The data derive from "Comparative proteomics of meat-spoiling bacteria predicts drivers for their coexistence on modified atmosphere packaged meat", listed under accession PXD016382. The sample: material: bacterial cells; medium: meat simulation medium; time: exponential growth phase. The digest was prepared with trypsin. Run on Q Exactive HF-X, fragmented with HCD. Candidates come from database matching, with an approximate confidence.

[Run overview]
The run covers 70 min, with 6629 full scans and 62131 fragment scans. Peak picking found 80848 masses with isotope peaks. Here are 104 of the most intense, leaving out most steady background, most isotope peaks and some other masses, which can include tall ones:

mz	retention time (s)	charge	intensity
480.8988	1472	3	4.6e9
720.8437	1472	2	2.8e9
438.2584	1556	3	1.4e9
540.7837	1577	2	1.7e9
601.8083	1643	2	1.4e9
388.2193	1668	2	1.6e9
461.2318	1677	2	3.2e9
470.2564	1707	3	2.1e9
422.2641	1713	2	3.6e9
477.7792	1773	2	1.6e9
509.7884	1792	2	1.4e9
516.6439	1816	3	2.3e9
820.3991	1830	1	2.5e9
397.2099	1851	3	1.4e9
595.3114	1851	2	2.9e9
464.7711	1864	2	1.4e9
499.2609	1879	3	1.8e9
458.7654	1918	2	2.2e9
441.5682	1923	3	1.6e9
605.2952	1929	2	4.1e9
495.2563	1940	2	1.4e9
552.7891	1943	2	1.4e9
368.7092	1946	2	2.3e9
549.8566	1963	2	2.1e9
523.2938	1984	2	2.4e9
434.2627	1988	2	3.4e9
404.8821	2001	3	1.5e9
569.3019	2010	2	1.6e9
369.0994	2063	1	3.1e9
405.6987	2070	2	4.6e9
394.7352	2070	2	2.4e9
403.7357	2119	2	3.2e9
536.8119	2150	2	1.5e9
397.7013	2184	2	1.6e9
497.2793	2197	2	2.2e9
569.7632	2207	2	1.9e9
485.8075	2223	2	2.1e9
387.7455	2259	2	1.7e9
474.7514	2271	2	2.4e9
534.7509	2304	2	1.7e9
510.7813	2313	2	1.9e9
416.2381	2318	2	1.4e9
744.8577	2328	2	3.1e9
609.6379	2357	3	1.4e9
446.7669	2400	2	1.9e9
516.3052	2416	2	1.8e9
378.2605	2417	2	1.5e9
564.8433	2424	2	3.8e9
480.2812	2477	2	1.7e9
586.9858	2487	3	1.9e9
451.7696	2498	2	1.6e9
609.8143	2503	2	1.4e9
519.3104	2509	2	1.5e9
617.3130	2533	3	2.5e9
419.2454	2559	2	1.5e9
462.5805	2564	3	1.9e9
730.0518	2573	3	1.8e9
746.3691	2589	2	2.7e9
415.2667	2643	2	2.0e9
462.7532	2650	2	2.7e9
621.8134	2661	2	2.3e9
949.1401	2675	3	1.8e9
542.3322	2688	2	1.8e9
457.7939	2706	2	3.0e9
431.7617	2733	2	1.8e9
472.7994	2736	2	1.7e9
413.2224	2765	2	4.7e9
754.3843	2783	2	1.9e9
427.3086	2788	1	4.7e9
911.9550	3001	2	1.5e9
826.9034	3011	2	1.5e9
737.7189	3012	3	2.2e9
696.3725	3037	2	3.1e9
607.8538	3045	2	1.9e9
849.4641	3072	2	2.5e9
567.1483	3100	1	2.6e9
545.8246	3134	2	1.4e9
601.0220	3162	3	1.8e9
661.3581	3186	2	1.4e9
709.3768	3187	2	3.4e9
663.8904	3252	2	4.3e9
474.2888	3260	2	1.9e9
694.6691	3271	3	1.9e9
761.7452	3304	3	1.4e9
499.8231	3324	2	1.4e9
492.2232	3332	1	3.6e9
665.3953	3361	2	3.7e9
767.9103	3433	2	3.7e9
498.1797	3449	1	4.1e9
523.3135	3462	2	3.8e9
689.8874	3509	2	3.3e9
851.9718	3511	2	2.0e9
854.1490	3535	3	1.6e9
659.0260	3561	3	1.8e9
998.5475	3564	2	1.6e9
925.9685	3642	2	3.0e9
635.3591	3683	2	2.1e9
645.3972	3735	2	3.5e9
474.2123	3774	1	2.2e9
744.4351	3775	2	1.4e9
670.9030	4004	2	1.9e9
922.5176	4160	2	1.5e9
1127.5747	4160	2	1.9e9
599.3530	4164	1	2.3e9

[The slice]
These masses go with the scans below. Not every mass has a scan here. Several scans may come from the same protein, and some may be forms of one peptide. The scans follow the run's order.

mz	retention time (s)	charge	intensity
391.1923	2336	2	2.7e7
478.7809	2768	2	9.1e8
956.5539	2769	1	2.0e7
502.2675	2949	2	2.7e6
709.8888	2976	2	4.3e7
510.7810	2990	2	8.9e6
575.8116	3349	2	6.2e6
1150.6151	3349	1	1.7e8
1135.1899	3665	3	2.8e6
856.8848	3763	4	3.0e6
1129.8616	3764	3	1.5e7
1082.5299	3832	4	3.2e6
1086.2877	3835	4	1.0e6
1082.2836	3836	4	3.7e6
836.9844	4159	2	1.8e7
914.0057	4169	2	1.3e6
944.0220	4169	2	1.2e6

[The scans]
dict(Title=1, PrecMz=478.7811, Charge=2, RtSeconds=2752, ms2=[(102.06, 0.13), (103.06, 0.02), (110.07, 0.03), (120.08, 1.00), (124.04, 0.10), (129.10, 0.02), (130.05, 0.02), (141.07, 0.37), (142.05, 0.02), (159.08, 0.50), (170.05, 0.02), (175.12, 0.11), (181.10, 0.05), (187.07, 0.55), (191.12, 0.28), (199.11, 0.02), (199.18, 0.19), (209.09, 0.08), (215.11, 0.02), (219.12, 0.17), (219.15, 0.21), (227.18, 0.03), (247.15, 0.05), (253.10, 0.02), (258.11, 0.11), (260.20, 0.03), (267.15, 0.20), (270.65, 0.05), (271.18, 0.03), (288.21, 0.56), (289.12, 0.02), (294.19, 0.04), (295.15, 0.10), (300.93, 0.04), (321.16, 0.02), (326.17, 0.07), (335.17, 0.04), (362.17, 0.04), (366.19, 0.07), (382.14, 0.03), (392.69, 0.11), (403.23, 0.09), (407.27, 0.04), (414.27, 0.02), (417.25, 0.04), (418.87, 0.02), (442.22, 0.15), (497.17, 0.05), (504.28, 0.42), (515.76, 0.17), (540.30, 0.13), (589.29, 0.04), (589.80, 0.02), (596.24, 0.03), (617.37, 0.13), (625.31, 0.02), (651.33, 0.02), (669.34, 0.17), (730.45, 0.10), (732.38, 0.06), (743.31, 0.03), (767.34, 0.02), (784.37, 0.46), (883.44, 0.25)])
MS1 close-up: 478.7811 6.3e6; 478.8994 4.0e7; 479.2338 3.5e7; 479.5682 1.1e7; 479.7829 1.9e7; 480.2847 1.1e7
Identified fragments:
175.12	y1 +R
288.21	y2 +L
417.25	y3 +E
504.28	y4 +S
617.37	y5 +I
730.45	y6 +L
271.18	y2-NH3
209.09	b2-H2O
102.06	a1
199.11	a2
ID: EPLISELR
Match probability: 0.99
Likely also present: GEAFFVDEHDLR, 3+, precursor 478.90. Ions: b2 187.07, b3 258.11, y3 403.23, y4 540.30, y5 669.34, y6 784.37, y7 883.44

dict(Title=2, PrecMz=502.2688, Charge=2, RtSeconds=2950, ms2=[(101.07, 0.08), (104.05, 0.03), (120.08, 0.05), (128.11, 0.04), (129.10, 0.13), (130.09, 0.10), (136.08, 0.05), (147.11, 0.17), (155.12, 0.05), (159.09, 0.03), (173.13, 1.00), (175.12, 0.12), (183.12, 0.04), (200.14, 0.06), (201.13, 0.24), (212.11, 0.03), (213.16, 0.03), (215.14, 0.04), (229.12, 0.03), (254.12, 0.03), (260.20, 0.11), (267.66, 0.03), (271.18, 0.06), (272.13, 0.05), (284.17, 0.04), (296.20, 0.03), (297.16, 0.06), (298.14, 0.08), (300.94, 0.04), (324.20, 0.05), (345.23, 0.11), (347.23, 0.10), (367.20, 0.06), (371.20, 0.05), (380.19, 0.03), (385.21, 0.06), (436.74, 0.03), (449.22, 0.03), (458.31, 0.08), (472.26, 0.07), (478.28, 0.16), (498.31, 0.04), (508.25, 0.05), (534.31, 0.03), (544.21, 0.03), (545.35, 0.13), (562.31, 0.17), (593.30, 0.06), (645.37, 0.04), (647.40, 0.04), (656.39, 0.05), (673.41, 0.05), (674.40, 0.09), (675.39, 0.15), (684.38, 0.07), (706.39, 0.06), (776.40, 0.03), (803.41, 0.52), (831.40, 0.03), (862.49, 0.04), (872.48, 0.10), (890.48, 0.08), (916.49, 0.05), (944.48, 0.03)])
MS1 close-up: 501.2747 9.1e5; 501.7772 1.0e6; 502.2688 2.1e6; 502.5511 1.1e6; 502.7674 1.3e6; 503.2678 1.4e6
Identified fragments:
147.11	y1 +K
260.20	y2 +L
347.23	y3 +S
478.28	y4 +M
593.30	y5 +D
706.39	y6 +I
803.41	y7 +N[-17.0265]
916.49	y8 +L
201.13	b2 +SL
298.14	b3 +N[-17.0265]
129.10	y1-H2O
130.09	y1-NH3
183.12	b2-H2O
508.25	b5-H2O
173.13	a2
229.12	internal ID
104.05	imm(M)
ID: SLN[-17.0265]IDMSLK
Match probability: 0.90

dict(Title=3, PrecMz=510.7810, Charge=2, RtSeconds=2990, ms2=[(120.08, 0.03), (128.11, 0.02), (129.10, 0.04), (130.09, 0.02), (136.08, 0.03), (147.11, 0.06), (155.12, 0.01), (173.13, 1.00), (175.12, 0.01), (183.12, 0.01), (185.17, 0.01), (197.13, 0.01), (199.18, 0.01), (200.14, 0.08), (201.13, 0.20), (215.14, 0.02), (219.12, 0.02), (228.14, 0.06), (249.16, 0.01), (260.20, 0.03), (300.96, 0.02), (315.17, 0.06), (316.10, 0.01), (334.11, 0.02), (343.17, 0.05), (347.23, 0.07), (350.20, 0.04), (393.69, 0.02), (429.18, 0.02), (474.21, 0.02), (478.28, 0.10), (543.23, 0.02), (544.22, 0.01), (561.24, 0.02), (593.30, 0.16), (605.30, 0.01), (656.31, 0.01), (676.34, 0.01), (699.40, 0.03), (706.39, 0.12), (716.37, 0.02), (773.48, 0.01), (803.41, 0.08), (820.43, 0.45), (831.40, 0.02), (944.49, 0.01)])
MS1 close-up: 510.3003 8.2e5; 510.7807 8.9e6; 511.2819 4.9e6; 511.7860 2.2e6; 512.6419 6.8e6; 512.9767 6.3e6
Against scan 2, this peptide measures about 17.02 Da heavier. Shared peaks include scan 2's b2, y1, y2, y3, y4, y5 and y6. Moved by the same mass: that scan's b3 to 315.17, y7 to 820.43.
Identified fragments:
147.11	y1 +K
260.20	y2 +L
347.23	y3 +S
478.28	y4 +M
593.30	y5 +D
706.39	y6 +I
820.43	y7 +N
201.13	b2 +SL
315.17	b3 +N
129.10	y1-H2O
130.09	y1-NH3
803.41	y7-NH3
183.12	b2-H2O
656.31	b6-H2O
173.13	a2
200.14	internal LN-CO
228.14	internal LN
316.10	internal DMS-H2O
334.11	internal DMS
343.17	internal NID
474.21	internal NIDM
ID: SLNIDMSLK
Match probability: 0.99

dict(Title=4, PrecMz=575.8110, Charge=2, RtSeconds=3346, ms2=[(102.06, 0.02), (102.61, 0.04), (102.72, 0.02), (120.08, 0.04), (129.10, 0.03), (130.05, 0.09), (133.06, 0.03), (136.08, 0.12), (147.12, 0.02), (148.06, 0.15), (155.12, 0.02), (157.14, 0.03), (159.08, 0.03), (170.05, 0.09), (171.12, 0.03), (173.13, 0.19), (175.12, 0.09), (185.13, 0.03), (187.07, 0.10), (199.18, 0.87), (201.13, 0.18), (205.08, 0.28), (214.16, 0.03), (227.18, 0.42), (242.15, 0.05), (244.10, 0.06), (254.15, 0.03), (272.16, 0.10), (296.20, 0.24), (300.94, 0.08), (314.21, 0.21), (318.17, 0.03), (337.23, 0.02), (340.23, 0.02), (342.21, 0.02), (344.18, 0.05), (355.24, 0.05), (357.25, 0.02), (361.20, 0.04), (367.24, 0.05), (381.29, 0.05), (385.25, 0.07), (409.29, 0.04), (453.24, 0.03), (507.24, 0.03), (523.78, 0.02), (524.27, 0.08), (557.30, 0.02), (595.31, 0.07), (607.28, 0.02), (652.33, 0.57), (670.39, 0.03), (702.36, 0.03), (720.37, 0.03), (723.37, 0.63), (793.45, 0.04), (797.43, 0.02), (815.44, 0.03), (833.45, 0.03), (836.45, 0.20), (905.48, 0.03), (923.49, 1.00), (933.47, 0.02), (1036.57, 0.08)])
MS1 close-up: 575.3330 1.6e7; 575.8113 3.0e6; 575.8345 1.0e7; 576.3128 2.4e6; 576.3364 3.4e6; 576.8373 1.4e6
Identified fragments:
148.06	y1 +E
205.08	y2 +G
318.17	y3 +I
242.15	b2 +QI
355.24	b3 +I
670.39	b6 +IDS
833.45	b7 +Y
130.05	y1-H2O
187.07	y2-H2O
337.23	b3-H2O
815.44	b7-H2O
214.16	a2
102.06	imm(E)
136.08	imm(Y)
ID: QIIIDSYIGE
Match probability: 0.90
Likely also present: LLSLAGAYWR, 2+, precursor 575.33. Ions: y1 175.12, b2 227.18, b3 314.21, y2 361.20, y3 524.27, y4 595.31, y5 652.33, y6 723.37, y7 836.45, y8 923.49, y9 1036.57

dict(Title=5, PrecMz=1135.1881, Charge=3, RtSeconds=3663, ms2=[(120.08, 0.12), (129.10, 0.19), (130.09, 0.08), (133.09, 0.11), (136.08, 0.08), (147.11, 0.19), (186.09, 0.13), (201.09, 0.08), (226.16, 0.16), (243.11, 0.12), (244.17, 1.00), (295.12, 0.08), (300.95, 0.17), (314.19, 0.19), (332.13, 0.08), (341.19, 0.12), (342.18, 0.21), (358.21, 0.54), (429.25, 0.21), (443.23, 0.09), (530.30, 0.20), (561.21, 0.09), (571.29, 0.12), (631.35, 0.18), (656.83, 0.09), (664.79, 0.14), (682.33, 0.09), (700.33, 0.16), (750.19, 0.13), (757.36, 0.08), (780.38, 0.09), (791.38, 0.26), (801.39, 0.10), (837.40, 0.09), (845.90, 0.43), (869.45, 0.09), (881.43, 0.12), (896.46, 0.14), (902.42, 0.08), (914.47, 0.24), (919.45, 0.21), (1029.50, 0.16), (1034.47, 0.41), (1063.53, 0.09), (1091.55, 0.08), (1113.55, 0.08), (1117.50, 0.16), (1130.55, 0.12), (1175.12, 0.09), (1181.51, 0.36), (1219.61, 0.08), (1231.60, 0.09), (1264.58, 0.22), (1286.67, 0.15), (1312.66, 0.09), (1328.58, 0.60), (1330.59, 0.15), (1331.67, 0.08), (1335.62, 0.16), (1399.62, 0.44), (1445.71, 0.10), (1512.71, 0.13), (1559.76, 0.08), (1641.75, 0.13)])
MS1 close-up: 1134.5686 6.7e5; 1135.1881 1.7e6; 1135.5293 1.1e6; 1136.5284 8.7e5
Identified fragments:
147.11	y1 +K
244.17	y2 +P
358.21	y3 +N
429.25	y4 +A
530.30	y5 +T
631.35	y6 +T
791.38	y7 +C[+57.0215]
919.45	y8 +Q
1034.47	y9 +D
1181.51	y10 +M[+15.9949]
1328.58	y11 +F
664.79	y11^2
1399.62	y12 +A
1512.71	y13 +L
1641.75	y14 +E
186.09	b2 +GQ
243.11	b3 +G
342.18	b4 +V
443.23	b5 +T
571.29	b6 +Q
700.33	b7 +E
801.39	b8 +T
914.47	b9 +L
1029.50	b10 +D
1130.55	b11 +T
1231.60	b12 +T
1445.71	b14 +VD
129.10	y1-H2O
130.09	y1-NH3
226.16	y2-H2O
341.19	y3-NH3
902.42	y8-NH3
1264.58	y11-CH4SO
1335.62	y12-CH4SO
896.46	b9-H2O
1312.66	b13-H2O
314.19	a4
201.09	internal AE
295.12	internal FM[+15.9949]
332.13	internal MAE
120.08	imm(F)
ID: GQGVTQETLDTTVDNMAELAFM[+15.9949]DQC[+57.0215]TTANPK isolated at M+1
Match probability: 0.95

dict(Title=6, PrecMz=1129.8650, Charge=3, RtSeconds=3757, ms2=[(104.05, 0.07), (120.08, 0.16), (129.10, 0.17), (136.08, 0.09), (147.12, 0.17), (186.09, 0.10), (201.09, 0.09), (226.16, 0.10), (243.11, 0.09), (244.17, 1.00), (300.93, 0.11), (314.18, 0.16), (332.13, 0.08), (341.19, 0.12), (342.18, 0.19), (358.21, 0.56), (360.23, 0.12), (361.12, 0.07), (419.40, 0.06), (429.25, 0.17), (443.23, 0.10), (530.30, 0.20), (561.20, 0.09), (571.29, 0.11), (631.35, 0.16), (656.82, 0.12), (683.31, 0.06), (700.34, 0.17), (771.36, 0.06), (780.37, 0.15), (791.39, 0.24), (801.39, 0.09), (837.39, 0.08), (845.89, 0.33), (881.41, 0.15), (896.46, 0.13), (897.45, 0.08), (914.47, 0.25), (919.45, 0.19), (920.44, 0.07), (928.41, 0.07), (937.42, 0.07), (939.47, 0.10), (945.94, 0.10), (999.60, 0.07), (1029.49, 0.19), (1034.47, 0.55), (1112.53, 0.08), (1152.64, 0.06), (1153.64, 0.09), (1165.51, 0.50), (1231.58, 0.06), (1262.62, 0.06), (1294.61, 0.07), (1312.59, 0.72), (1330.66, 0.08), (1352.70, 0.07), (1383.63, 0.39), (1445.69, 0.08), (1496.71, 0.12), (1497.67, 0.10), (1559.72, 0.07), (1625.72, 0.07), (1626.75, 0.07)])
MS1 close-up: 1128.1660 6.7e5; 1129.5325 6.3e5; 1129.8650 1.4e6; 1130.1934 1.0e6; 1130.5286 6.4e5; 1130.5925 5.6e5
Identified fragments:
147.12	y1 +K
244.17	y2 +P
358.21	y3 +N
429.25	y4 +A
530.30	y5 +T
631.35	y6 +T
791.39	y7 +C[+57.0215]
919.45	y8 +Q
1034.47	y9 +D
1165.51	y10 +M
1312.59	y11 +F
1383.63	y12 +A
1496.71	y13 +L
186.09	b2 +GQ
243.11	b3 +G
342.18	b4 +V
443.23	b5 +T
571.29	b6 +Q
700.34	b7 +E
801.39	b8 +T
914.47	b9 +L
1029.49	b10 +D
1231.58	b12 +TT
1330.66	b13 +V
1445.69	b14 +D
1559.72	b15 +N
129.10	y1-H2O
226.16	y2-H2O
341.19	y3-NH3
683.31	b7-NH3
896.46	b9-H2O
897.45	b9-NH3
1112.53	b11-H2O
201.09	internal AE
332.13	internal MAE
361.12	internal DNM
104.05	imm(M)
120.08	imm(F)
ID: GQGVTQETLDTTVDNMAELAFMDQC[+57.0215]TTANPK isolated at M+1
Match probability: 0.99

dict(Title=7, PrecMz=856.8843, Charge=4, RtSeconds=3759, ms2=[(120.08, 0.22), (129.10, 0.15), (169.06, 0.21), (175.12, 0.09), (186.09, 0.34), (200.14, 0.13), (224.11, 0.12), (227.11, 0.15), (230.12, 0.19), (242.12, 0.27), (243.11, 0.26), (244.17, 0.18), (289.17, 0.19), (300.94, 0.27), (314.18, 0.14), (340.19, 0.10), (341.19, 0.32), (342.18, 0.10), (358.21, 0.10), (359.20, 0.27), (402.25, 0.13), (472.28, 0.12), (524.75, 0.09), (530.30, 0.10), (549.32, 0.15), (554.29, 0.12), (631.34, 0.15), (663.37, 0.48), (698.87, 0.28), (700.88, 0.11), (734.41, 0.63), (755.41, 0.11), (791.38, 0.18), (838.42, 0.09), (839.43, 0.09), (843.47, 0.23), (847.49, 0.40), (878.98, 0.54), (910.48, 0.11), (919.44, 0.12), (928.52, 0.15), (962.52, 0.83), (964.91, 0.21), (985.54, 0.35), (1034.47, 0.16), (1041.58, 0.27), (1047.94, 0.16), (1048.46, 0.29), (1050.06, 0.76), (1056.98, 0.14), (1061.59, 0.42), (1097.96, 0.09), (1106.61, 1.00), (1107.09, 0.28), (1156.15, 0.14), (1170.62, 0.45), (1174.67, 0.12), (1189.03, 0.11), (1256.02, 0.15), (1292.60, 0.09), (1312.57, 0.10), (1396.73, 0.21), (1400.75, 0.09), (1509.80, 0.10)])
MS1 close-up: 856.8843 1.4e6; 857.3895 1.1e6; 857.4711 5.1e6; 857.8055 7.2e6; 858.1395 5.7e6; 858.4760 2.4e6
Identified fragments:
244.17	y2 +PK
358.21	y3 +N
530.30	y5 +TA
631.34	y6 +T
791.38	y7 +C[+57.0215]
919.44	y8 +Q
1034.47	y9 +D
1312.57	y11 +FM
1047.94	y18^2
1256.02	y22^2
186.09	b2 +GQ
243.11	b3 +G
342.18	b4 +V
129.10	y1-H2O
341.19	y3-NH3
169.06	b2-NH3
314.18	a4
120.08	imm(F)
ID: GQGVTQETLDTTVDNMAELAFMDQC[+57.0215]TTANPK plus a calcium ion in place of two protons (+37.947 Da), site not determined
Match probability: 0.40

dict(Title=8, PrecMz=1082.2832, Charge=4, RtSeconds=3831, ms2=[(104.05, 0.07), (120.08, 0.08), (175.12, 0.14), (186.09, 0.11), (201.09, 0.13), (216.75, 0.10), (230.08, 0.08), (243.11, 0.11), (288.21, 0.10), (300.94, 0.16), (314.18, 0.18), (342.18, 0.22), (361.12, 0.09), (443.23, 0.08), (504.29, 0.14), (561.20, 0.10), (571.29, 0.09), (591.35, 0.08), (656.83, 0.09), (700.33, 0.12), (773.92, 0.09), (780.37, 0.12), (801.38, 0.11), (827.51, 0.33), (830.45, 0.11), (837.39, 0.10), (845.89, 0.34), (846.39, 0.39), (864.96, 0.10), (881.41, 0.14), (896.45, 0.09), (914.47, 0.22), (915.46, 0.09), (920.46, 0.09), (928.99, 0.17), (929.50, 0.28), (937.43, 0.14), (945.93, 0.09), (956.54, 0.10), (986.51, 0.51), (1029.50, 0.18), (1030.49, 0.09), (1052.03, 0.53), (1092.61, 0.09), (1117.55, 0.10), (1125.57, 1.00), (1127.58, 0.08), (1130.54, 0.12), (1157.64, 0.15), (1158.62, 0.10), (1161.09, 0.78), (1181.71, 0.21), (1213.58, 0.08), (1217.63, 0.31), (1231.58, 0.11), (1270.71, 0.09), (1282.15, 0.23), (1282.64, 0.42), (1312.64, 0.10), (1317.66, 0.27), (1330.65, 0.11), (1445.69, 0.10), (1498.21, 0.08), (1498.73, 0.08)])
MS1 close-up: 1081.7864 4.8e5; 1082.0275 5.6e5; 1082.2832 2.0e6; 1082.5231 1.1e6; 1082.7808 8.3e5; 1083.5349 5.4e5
Identified fragments:
175.12	y1 +R
288.21	y2 +L
504.29	y4 +SE
827.51	y7 +PLI
956.54	y8 +E
1181.71	y10 +PK
591.35	y10^2
864.96	y15^2
928.99	y16^2 +Q
986.51	y17^2 +D
1052.03	y18^2 +M
1125.57	y19^2 +F
1161.09	y20^2 +A
1217.63	y21^2 +L
1282.15	y22^2 +E
1317.66	y23^2 +A
186.09	b2 +GQ
243.11	b3 +G
342.18	b4 +V
443.23	b5 +T
571.29	b6 +Q
700.33	b7 +E
801.38	b8 +T
914.47	b9 +L
1029.50	b10 +D
1130.54	b11 +T
1231.58	b12 +T
1330.65	b13 +V
1445.69	b14 +D
920.46	y16-NH3^2
896.45	b9-H2O
1213.58	b12-H2O
1312.64	b13-H2O
314.18	a4
201.09	internal AE
230.08	internal DN
361.12	internal DNM
104.05	imm(M)
120.08	imm(F)
929.50	y16^2 iso1
1282.64	y22^2 iso1
ID: GQGVTQETLDTTVDNMAELAFMDQC[+57.0215]TTANPKEPLISELR isolated at M+2
Match probability: 0.99

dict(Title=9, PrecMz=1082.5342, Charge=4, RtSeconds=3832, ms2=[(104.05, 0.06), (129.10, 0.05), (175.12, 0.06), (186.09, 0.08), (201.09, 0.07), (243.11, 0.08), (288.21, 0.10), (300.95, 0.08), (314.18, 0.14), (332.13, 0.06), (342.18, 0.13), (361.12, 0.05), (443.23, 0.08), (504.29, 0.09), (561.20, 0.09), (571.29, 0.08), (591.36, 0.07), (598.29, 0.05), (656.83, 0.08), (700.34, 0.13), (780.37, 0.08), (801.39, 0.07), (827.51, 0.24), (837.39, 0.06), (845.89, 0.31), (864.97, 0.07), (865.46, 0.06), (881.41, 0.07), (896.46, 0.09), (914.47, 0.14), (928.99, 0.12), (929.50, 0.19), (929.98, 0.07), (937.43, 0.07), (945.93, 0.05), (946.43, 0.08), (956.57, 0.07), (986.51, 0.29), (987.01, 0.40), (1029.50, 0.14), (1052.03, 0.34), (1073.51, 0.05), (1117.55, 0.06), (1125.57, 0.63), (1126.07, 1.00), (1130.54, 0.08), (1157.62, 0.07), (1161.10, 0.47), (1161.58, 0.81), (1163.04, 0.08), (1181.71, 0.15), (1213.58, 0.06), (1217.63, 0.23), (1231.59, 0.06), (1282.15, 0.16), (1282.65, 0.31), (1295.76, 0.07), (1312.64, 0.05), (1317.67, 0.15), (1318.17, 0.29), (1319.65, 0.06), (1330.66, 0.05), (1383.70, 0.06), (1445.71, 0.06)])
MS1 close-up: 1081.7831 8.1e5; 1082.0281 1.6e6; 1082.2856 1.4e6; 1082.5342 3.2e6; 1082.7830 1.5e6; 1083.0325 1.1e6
Identified fragments:
175.12	y1 +R
288.21	y2 +L
504.29	y4 +SE
827.51	y7 +PLI
956.57	y8 +E
1181.71	y10 +PK
591.36	y10^2
1295.76	y11 +N
864.97	y15^2
928.99	y16^2 +Q
986.51	y17^2 +D
1052.03	y18^2 +M
1125.57	y19^2 +F
1161.10	y20^2 +A
1217.63	y21^2 +L
1282.15	y22^2 +E
1317.67	y23^2 +A
186.09	b2 +GQ
243.11	b3 +G
342.18	b4 +V
443.23	b5 +T
571.29	b6 +Q
700.34	b7 +E
801.39	b8 +T
914.47	b9 +L
1029.50	b10 +D
1130.54	b11 +T
1231.59	b12 +T
1330.66	b13 +V
1445.71	b14 +D
896.46	b9-H2O
1213.58	b12-H2O
1312.64	b13-H2O
332.13	internal MAE
361.12	internal DNM
104.05	imm(M)
929.50	y16^2 iso1
987.01	y17^2 iso1
1126.07	y19^2 iso1
1282.65	y22^2 iso1
1318.17	y23^2 iso1
ID: GQGVTQETLDTTVDNMAELAFMDQC[+57.0215]TTANPKEPLISELR isolated at M+3
Match probability: 0.99

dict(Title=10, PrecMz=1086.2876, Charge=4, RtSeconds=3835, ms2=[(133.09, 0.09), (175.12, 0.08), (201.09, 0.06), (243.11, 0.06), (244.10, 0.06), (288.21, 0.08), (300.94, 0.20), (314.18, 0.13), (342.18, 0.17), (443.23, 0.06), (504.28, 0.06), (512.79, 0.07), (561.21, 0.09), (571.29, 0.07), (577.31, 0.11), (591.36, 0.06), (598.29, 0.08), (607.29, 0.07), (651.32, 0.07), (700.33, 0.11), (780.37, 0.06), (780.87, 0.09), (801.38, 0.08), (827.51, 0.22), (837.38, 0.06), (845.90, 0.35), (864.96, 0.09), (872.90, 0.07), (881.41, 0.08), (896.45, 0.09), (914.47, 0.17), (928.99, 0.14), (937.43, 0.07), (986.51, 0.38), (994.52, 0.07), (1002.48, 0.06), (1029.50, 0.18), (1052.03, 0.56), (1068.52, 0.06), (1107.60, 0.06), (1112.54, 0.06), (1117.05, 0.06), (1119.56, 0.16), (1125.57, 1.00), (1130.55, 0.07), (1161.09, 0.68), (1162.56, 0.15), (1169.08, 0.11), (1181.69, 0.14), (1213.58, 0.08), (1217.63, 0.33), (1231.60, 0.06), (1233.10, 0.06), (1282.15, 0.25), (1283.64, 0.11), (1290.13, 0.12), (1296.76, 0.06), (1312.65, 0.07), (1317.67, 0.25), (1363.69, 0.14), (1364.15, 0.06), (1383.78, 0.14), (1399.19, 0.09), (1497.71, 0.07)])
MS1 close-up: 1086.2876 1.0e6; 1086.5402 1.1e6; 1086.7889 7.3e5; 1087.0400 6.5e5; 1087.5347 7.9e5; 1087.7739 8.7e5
Identified fragments:
175.12	y1 +R
288.21	y2 +L
504.28	y4 +SE
827.51	y7 +PLI
1181.69	y10 +PKE
591.36	y10^2
864.96	y15^2
928.99	y16^2 +Q
986.51	y17^2 +D
1052.03	y18^2 +M
1125.57	y19^2 +F
1161.09	y20^2 +A
1217.63	y21^2 +L
1282.15	y22^2 +E
1317.67	y23^2 +A
243.11	b3 +GQG
342.18	b4 +V
443.23	b5 +T
571.29	b6 +Q
700.33	b7 +E
801.38	b8 +T
914.47	b9 +L
1029.50	b10 +D
1130.55	b11 +T
1231.60	b12 +T
1117.05	y19-NH3^2
896.45	b9-H2O
1112.54	b11-H2O
1213.58	b12-H2O
1312.65	b13-H2O
314.18	a4
201.09	internal AE
244.10	internal DQ
ID: GQGVTQETLDTTVDNM[+15.9949]AELAFMDQC[+57.0215]TTANPKEPLISELR isolated at M+2
Match probability: 0.99

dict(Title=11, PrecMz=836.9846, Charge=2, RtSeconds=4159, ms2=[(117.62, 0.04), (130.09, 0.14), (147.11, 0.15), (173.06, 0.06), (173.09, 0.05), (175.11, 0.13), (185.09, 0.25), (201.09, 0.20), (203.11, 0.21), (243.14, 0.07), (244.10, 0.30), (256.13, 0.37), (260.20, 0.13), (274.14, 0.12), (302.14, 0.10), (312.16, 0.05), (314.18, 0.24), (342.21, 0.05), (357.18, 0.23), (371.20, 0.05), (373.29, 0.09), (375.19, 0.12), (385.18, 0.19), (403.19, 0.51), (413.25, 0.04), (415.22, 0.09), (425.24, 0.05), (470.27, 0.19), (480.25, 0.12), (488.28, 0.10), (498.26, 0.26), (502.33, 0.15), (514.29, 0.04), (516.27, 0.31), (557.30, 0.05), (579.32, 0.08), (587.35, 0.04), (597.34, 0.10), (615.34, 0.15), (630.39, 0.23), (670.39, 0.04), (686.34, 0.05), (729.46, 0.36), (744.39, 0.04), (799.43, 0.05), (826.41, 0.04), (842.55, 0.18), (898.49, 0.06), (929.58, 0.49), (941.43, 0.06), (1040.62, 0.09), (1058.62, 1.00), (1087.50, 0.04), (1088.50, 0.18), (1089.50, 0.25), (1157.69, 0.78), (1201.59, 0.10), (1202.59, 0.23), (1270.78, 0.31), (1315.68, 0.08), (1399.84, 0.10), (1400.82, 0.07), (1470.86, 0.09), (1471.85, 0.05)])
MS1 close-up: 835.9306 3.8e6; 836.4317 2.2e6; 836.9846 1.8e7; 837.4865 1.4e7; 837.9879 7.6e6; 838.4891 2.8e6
Identified fragments:
147.11	y1 +K
260.20	y2 +I
373.29	y3 +I
502.33	y4 +E
630.39	y5 +Q
729.46	y6 +V
842.55	y7 +L
929.58	y8 +S
1058.62	y9 +E
1157.69	y10 +V
1270.78	y11 +L
1470.86	y13 +AE
203.11	b2 +TT
274.14	b3 +A
403.19	b4 +E
516.27	b5 +L
615.34	b6 +V
744.39	b7 +E
130.09	y1-NH3
1040.62	y9-H2O
185.09	b2-H2O
256.13	b3-H2O
385.18	b4-H2O
498.26	b5-H2O
597.34	b6-H2O
175.11	a2
375.19	a4
488.28	a5
587.35	a6
173.09	internal TA
201.09	internal AE
243.14	internal EL
302.14	internal TAE
314.18	internal AEL
342.21	internal ELV
357.18	internal VQE
371.20	internal QEI
413.25	internal AELV
415.22	internal TAEL
470.27	internal LVQE
ID: TTAELVESLVQEIIK
Match probability: 0.99

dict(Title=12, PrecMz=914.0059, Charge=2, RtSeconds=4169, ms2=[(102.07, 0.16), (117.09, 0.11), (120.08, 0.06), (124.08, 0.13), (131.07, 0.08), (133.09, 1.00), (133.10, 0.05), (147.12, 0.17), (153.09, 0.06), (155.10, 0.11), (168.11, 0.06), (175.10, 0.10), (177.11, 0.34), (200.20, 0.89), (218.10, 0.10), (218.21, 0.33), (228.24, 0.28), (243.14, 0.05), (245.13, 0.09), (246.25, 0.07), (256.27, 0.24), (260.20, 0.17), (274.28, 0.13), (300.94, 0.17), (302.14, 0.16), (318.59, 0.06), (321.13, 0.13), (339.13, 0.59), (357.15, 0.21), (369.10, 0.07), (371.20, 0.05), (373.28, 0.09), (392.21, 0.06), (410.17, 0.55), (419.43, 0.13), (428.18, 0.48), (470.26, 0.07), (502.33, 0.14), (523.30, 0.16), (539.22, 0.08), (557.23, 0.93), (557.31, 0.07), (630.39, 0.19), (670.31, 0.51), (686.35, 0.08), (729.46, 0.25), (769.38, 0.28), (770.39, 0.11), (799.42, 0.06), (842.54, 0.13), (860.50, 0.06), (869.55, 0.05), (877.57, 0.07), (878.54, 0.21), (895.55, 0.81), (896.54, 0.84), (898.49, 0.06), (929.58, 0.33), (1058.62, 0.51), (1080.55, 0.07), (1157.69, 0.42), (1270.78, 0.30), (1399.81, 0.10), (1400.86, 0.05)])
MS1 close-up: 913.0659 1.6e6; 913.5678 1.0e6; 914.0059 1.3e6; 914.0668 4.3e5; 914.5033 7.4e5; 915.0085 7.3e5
Against scan 11, this peptide measures about 154.04 Da heavier. Recurring here: scan 11's y4, y5, y6, y7, y8, y9, y10 and y11. Moved by the same mass: scan 11's b2 to 357.15 (b4 here), b3 to 428.18 (b5 here), b4 to 557.23 (b6 here), b5 to 670.31 (b7 here), b6 to 769.38 (b8 here).
Identified fragments:
147.12	y1 +K
260.20	y2 +I
373.28	y3 +I
502.33	y4 +E
630.39	y5 +Q
729.46	y6 +V
842.54	y7 +L
929.58	y8 +S
1058.62	y9 +E
1157.69	y10 +V
1270.78	y11 +L
1399.81	y12 +E
357.15	b4
428.18	b5 +A
557.23	b6 +E
670.31	b7 +L
769.38	b8 +V
339.13	b4-H2O
410.17	b5-H2O
539.22	b6-H2O
1080.55	b11-H2O
243.14	internal EL
302.14	internal TAE
371.20	internal QEI
ID: GN[-17.0265]TTAELVESLVQEIIK
Match probability: 0.70

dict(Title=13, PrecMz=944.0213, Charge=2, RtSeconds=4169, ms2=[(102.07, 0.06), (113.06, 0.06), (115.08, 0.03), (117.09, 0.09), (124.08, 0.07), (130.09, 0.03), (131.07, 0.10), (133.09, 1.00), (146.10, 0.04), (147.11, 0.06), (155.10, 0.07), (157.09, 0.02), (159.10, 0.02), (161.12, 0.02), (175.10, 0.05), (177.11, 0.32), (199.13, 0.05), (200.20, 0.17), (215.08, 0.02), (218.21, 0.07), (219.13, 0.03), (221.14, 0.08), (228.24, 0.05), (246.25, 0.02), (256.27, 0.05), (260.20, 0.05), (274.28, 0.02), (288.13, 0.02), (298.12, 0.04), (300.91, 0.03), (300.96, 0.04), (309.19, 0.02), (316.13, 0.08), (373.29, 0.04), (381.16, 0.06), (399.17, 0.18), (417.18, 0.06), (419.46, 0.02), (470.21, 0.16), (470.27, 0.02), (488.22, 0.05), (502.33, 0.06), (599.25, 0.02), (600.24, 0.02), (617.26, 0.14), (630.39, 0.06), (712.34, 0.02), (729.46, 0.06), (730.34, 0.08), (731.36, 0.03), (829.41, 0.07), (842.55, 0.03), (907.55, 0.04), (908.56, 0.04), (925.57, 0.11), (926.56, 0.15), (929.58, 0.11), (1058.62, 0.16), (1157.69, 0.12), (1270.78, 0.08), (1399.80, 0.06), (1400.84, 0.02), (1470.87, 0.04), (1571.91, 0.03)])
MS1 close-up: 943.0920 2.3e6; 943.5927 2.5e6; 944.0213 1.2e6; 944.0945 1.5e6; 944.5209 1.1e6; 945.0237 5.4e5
Compared with scan 11, this peptide measures about 214.07 Da heavier. The peaks in common include that scan's y5, y6, y7, y8, y9, y10, y11 and y13. Moved by the same mass: that scan's b2 to 417.18 (b4 here), b3 to 488.22 (b5 here), b4 to 617.26 (b6 here), b6 to 829.41 (b8 here).
Identified fragments:
147.11	y1 +K
260.20	y2 +I
373.29	y3 +I
502.33	y4 +E
630.39	y5 +Q
729.46	y6 +V
842.55	y7 +L
929.58	y8 +S
1058.62	y9 +E
1157.69	y10 +V
1270.78	y11 +L
1470.87	y13 +AE
1571.91	y14 +T
215.08	b2 +[+43.0058]-GN
316.13	b3 +T
417.18	b4 +T
488.22	b5 +A
617.26	b6 +E
829.41	b8 +LV
130.09	y1-NH3
298.12	b3-H2O
399.17	b4-H2O
470.21	b5-H2O
599.25	b6-H2O
712.34	b7-H2O
288.13	a3
470.27	internal LVQE
ID: [+43.0058]-GNTTAELVESLVQEIIK
Match probability: 0.85

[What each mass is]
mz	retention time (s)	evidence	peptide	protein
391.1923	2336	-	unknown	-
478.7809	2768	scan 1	EPLISELR	adhE
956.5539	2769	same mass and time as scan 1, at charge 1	EPLISELR	adhE
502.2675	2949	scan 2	SLN[-17.0265]IDMSLK	adhE
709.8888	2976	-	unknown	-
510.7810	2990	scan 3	SLNIDMSLK	adhE
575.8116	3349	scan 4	QIIIDSYIGE	adhE
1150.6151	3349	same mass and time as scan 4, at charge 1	QIIIDSYIGE	adhE
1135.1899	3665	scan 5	GQGVTQETLDTTVDNMAELAFM[+15.9949]DQC[+57.0215]TTANPK isolated at M+1	adhE
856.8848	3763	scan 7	GQGVTQETLDTTVDNMAELAFMDQC[+57.0215]TTANPK with a calcium ion in place of two protons (+37.947 Da); the site is not settled (only a guess)	adhE, if the peptide is right
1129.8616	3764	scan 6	GQGVTQETLDTTVDNMAELAFMDQC[+57.0215]TTANPK isolated at M+1	adhE
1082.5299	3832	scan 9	GQGVTQETLDTTVDNMAELAFMDQC[+57.0215]TTANPKEPLISELR isolated at M+3	adhE
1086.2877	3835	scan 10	GQGVTQETLDTTVDNM[+15.9949]AELAFMDQC[+57.0215]TTANPKEPLISELR isolated at M+2	adhE
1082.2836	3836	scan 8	GQGVTQETLDTTVDNMAELAFMDQC[+57.0215]TTANPKEPLISELR isolated at M+2	adhE
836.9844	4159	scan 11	TTAELVESLVQEIIK	adhE
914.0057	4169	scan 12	GN[-17.0265]TTAELVESLVQEIIK (uncertain)	adhE, if the peptide is right
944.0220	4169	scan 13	[+43.0058]-GNTTAELVESLVQEIIK	adhE

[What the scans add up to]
- Scans 1, 2, 3, 4, 5, 6, 8, 9, 10, 11 and 13: 7 peptides of Aldehyde-alcohol dehydrogenase (adhE, A0AAW9JXB7). These scans cover residues 792-808 and 812-869 of its 869 residues. Scans 7 and 12 may belong here too.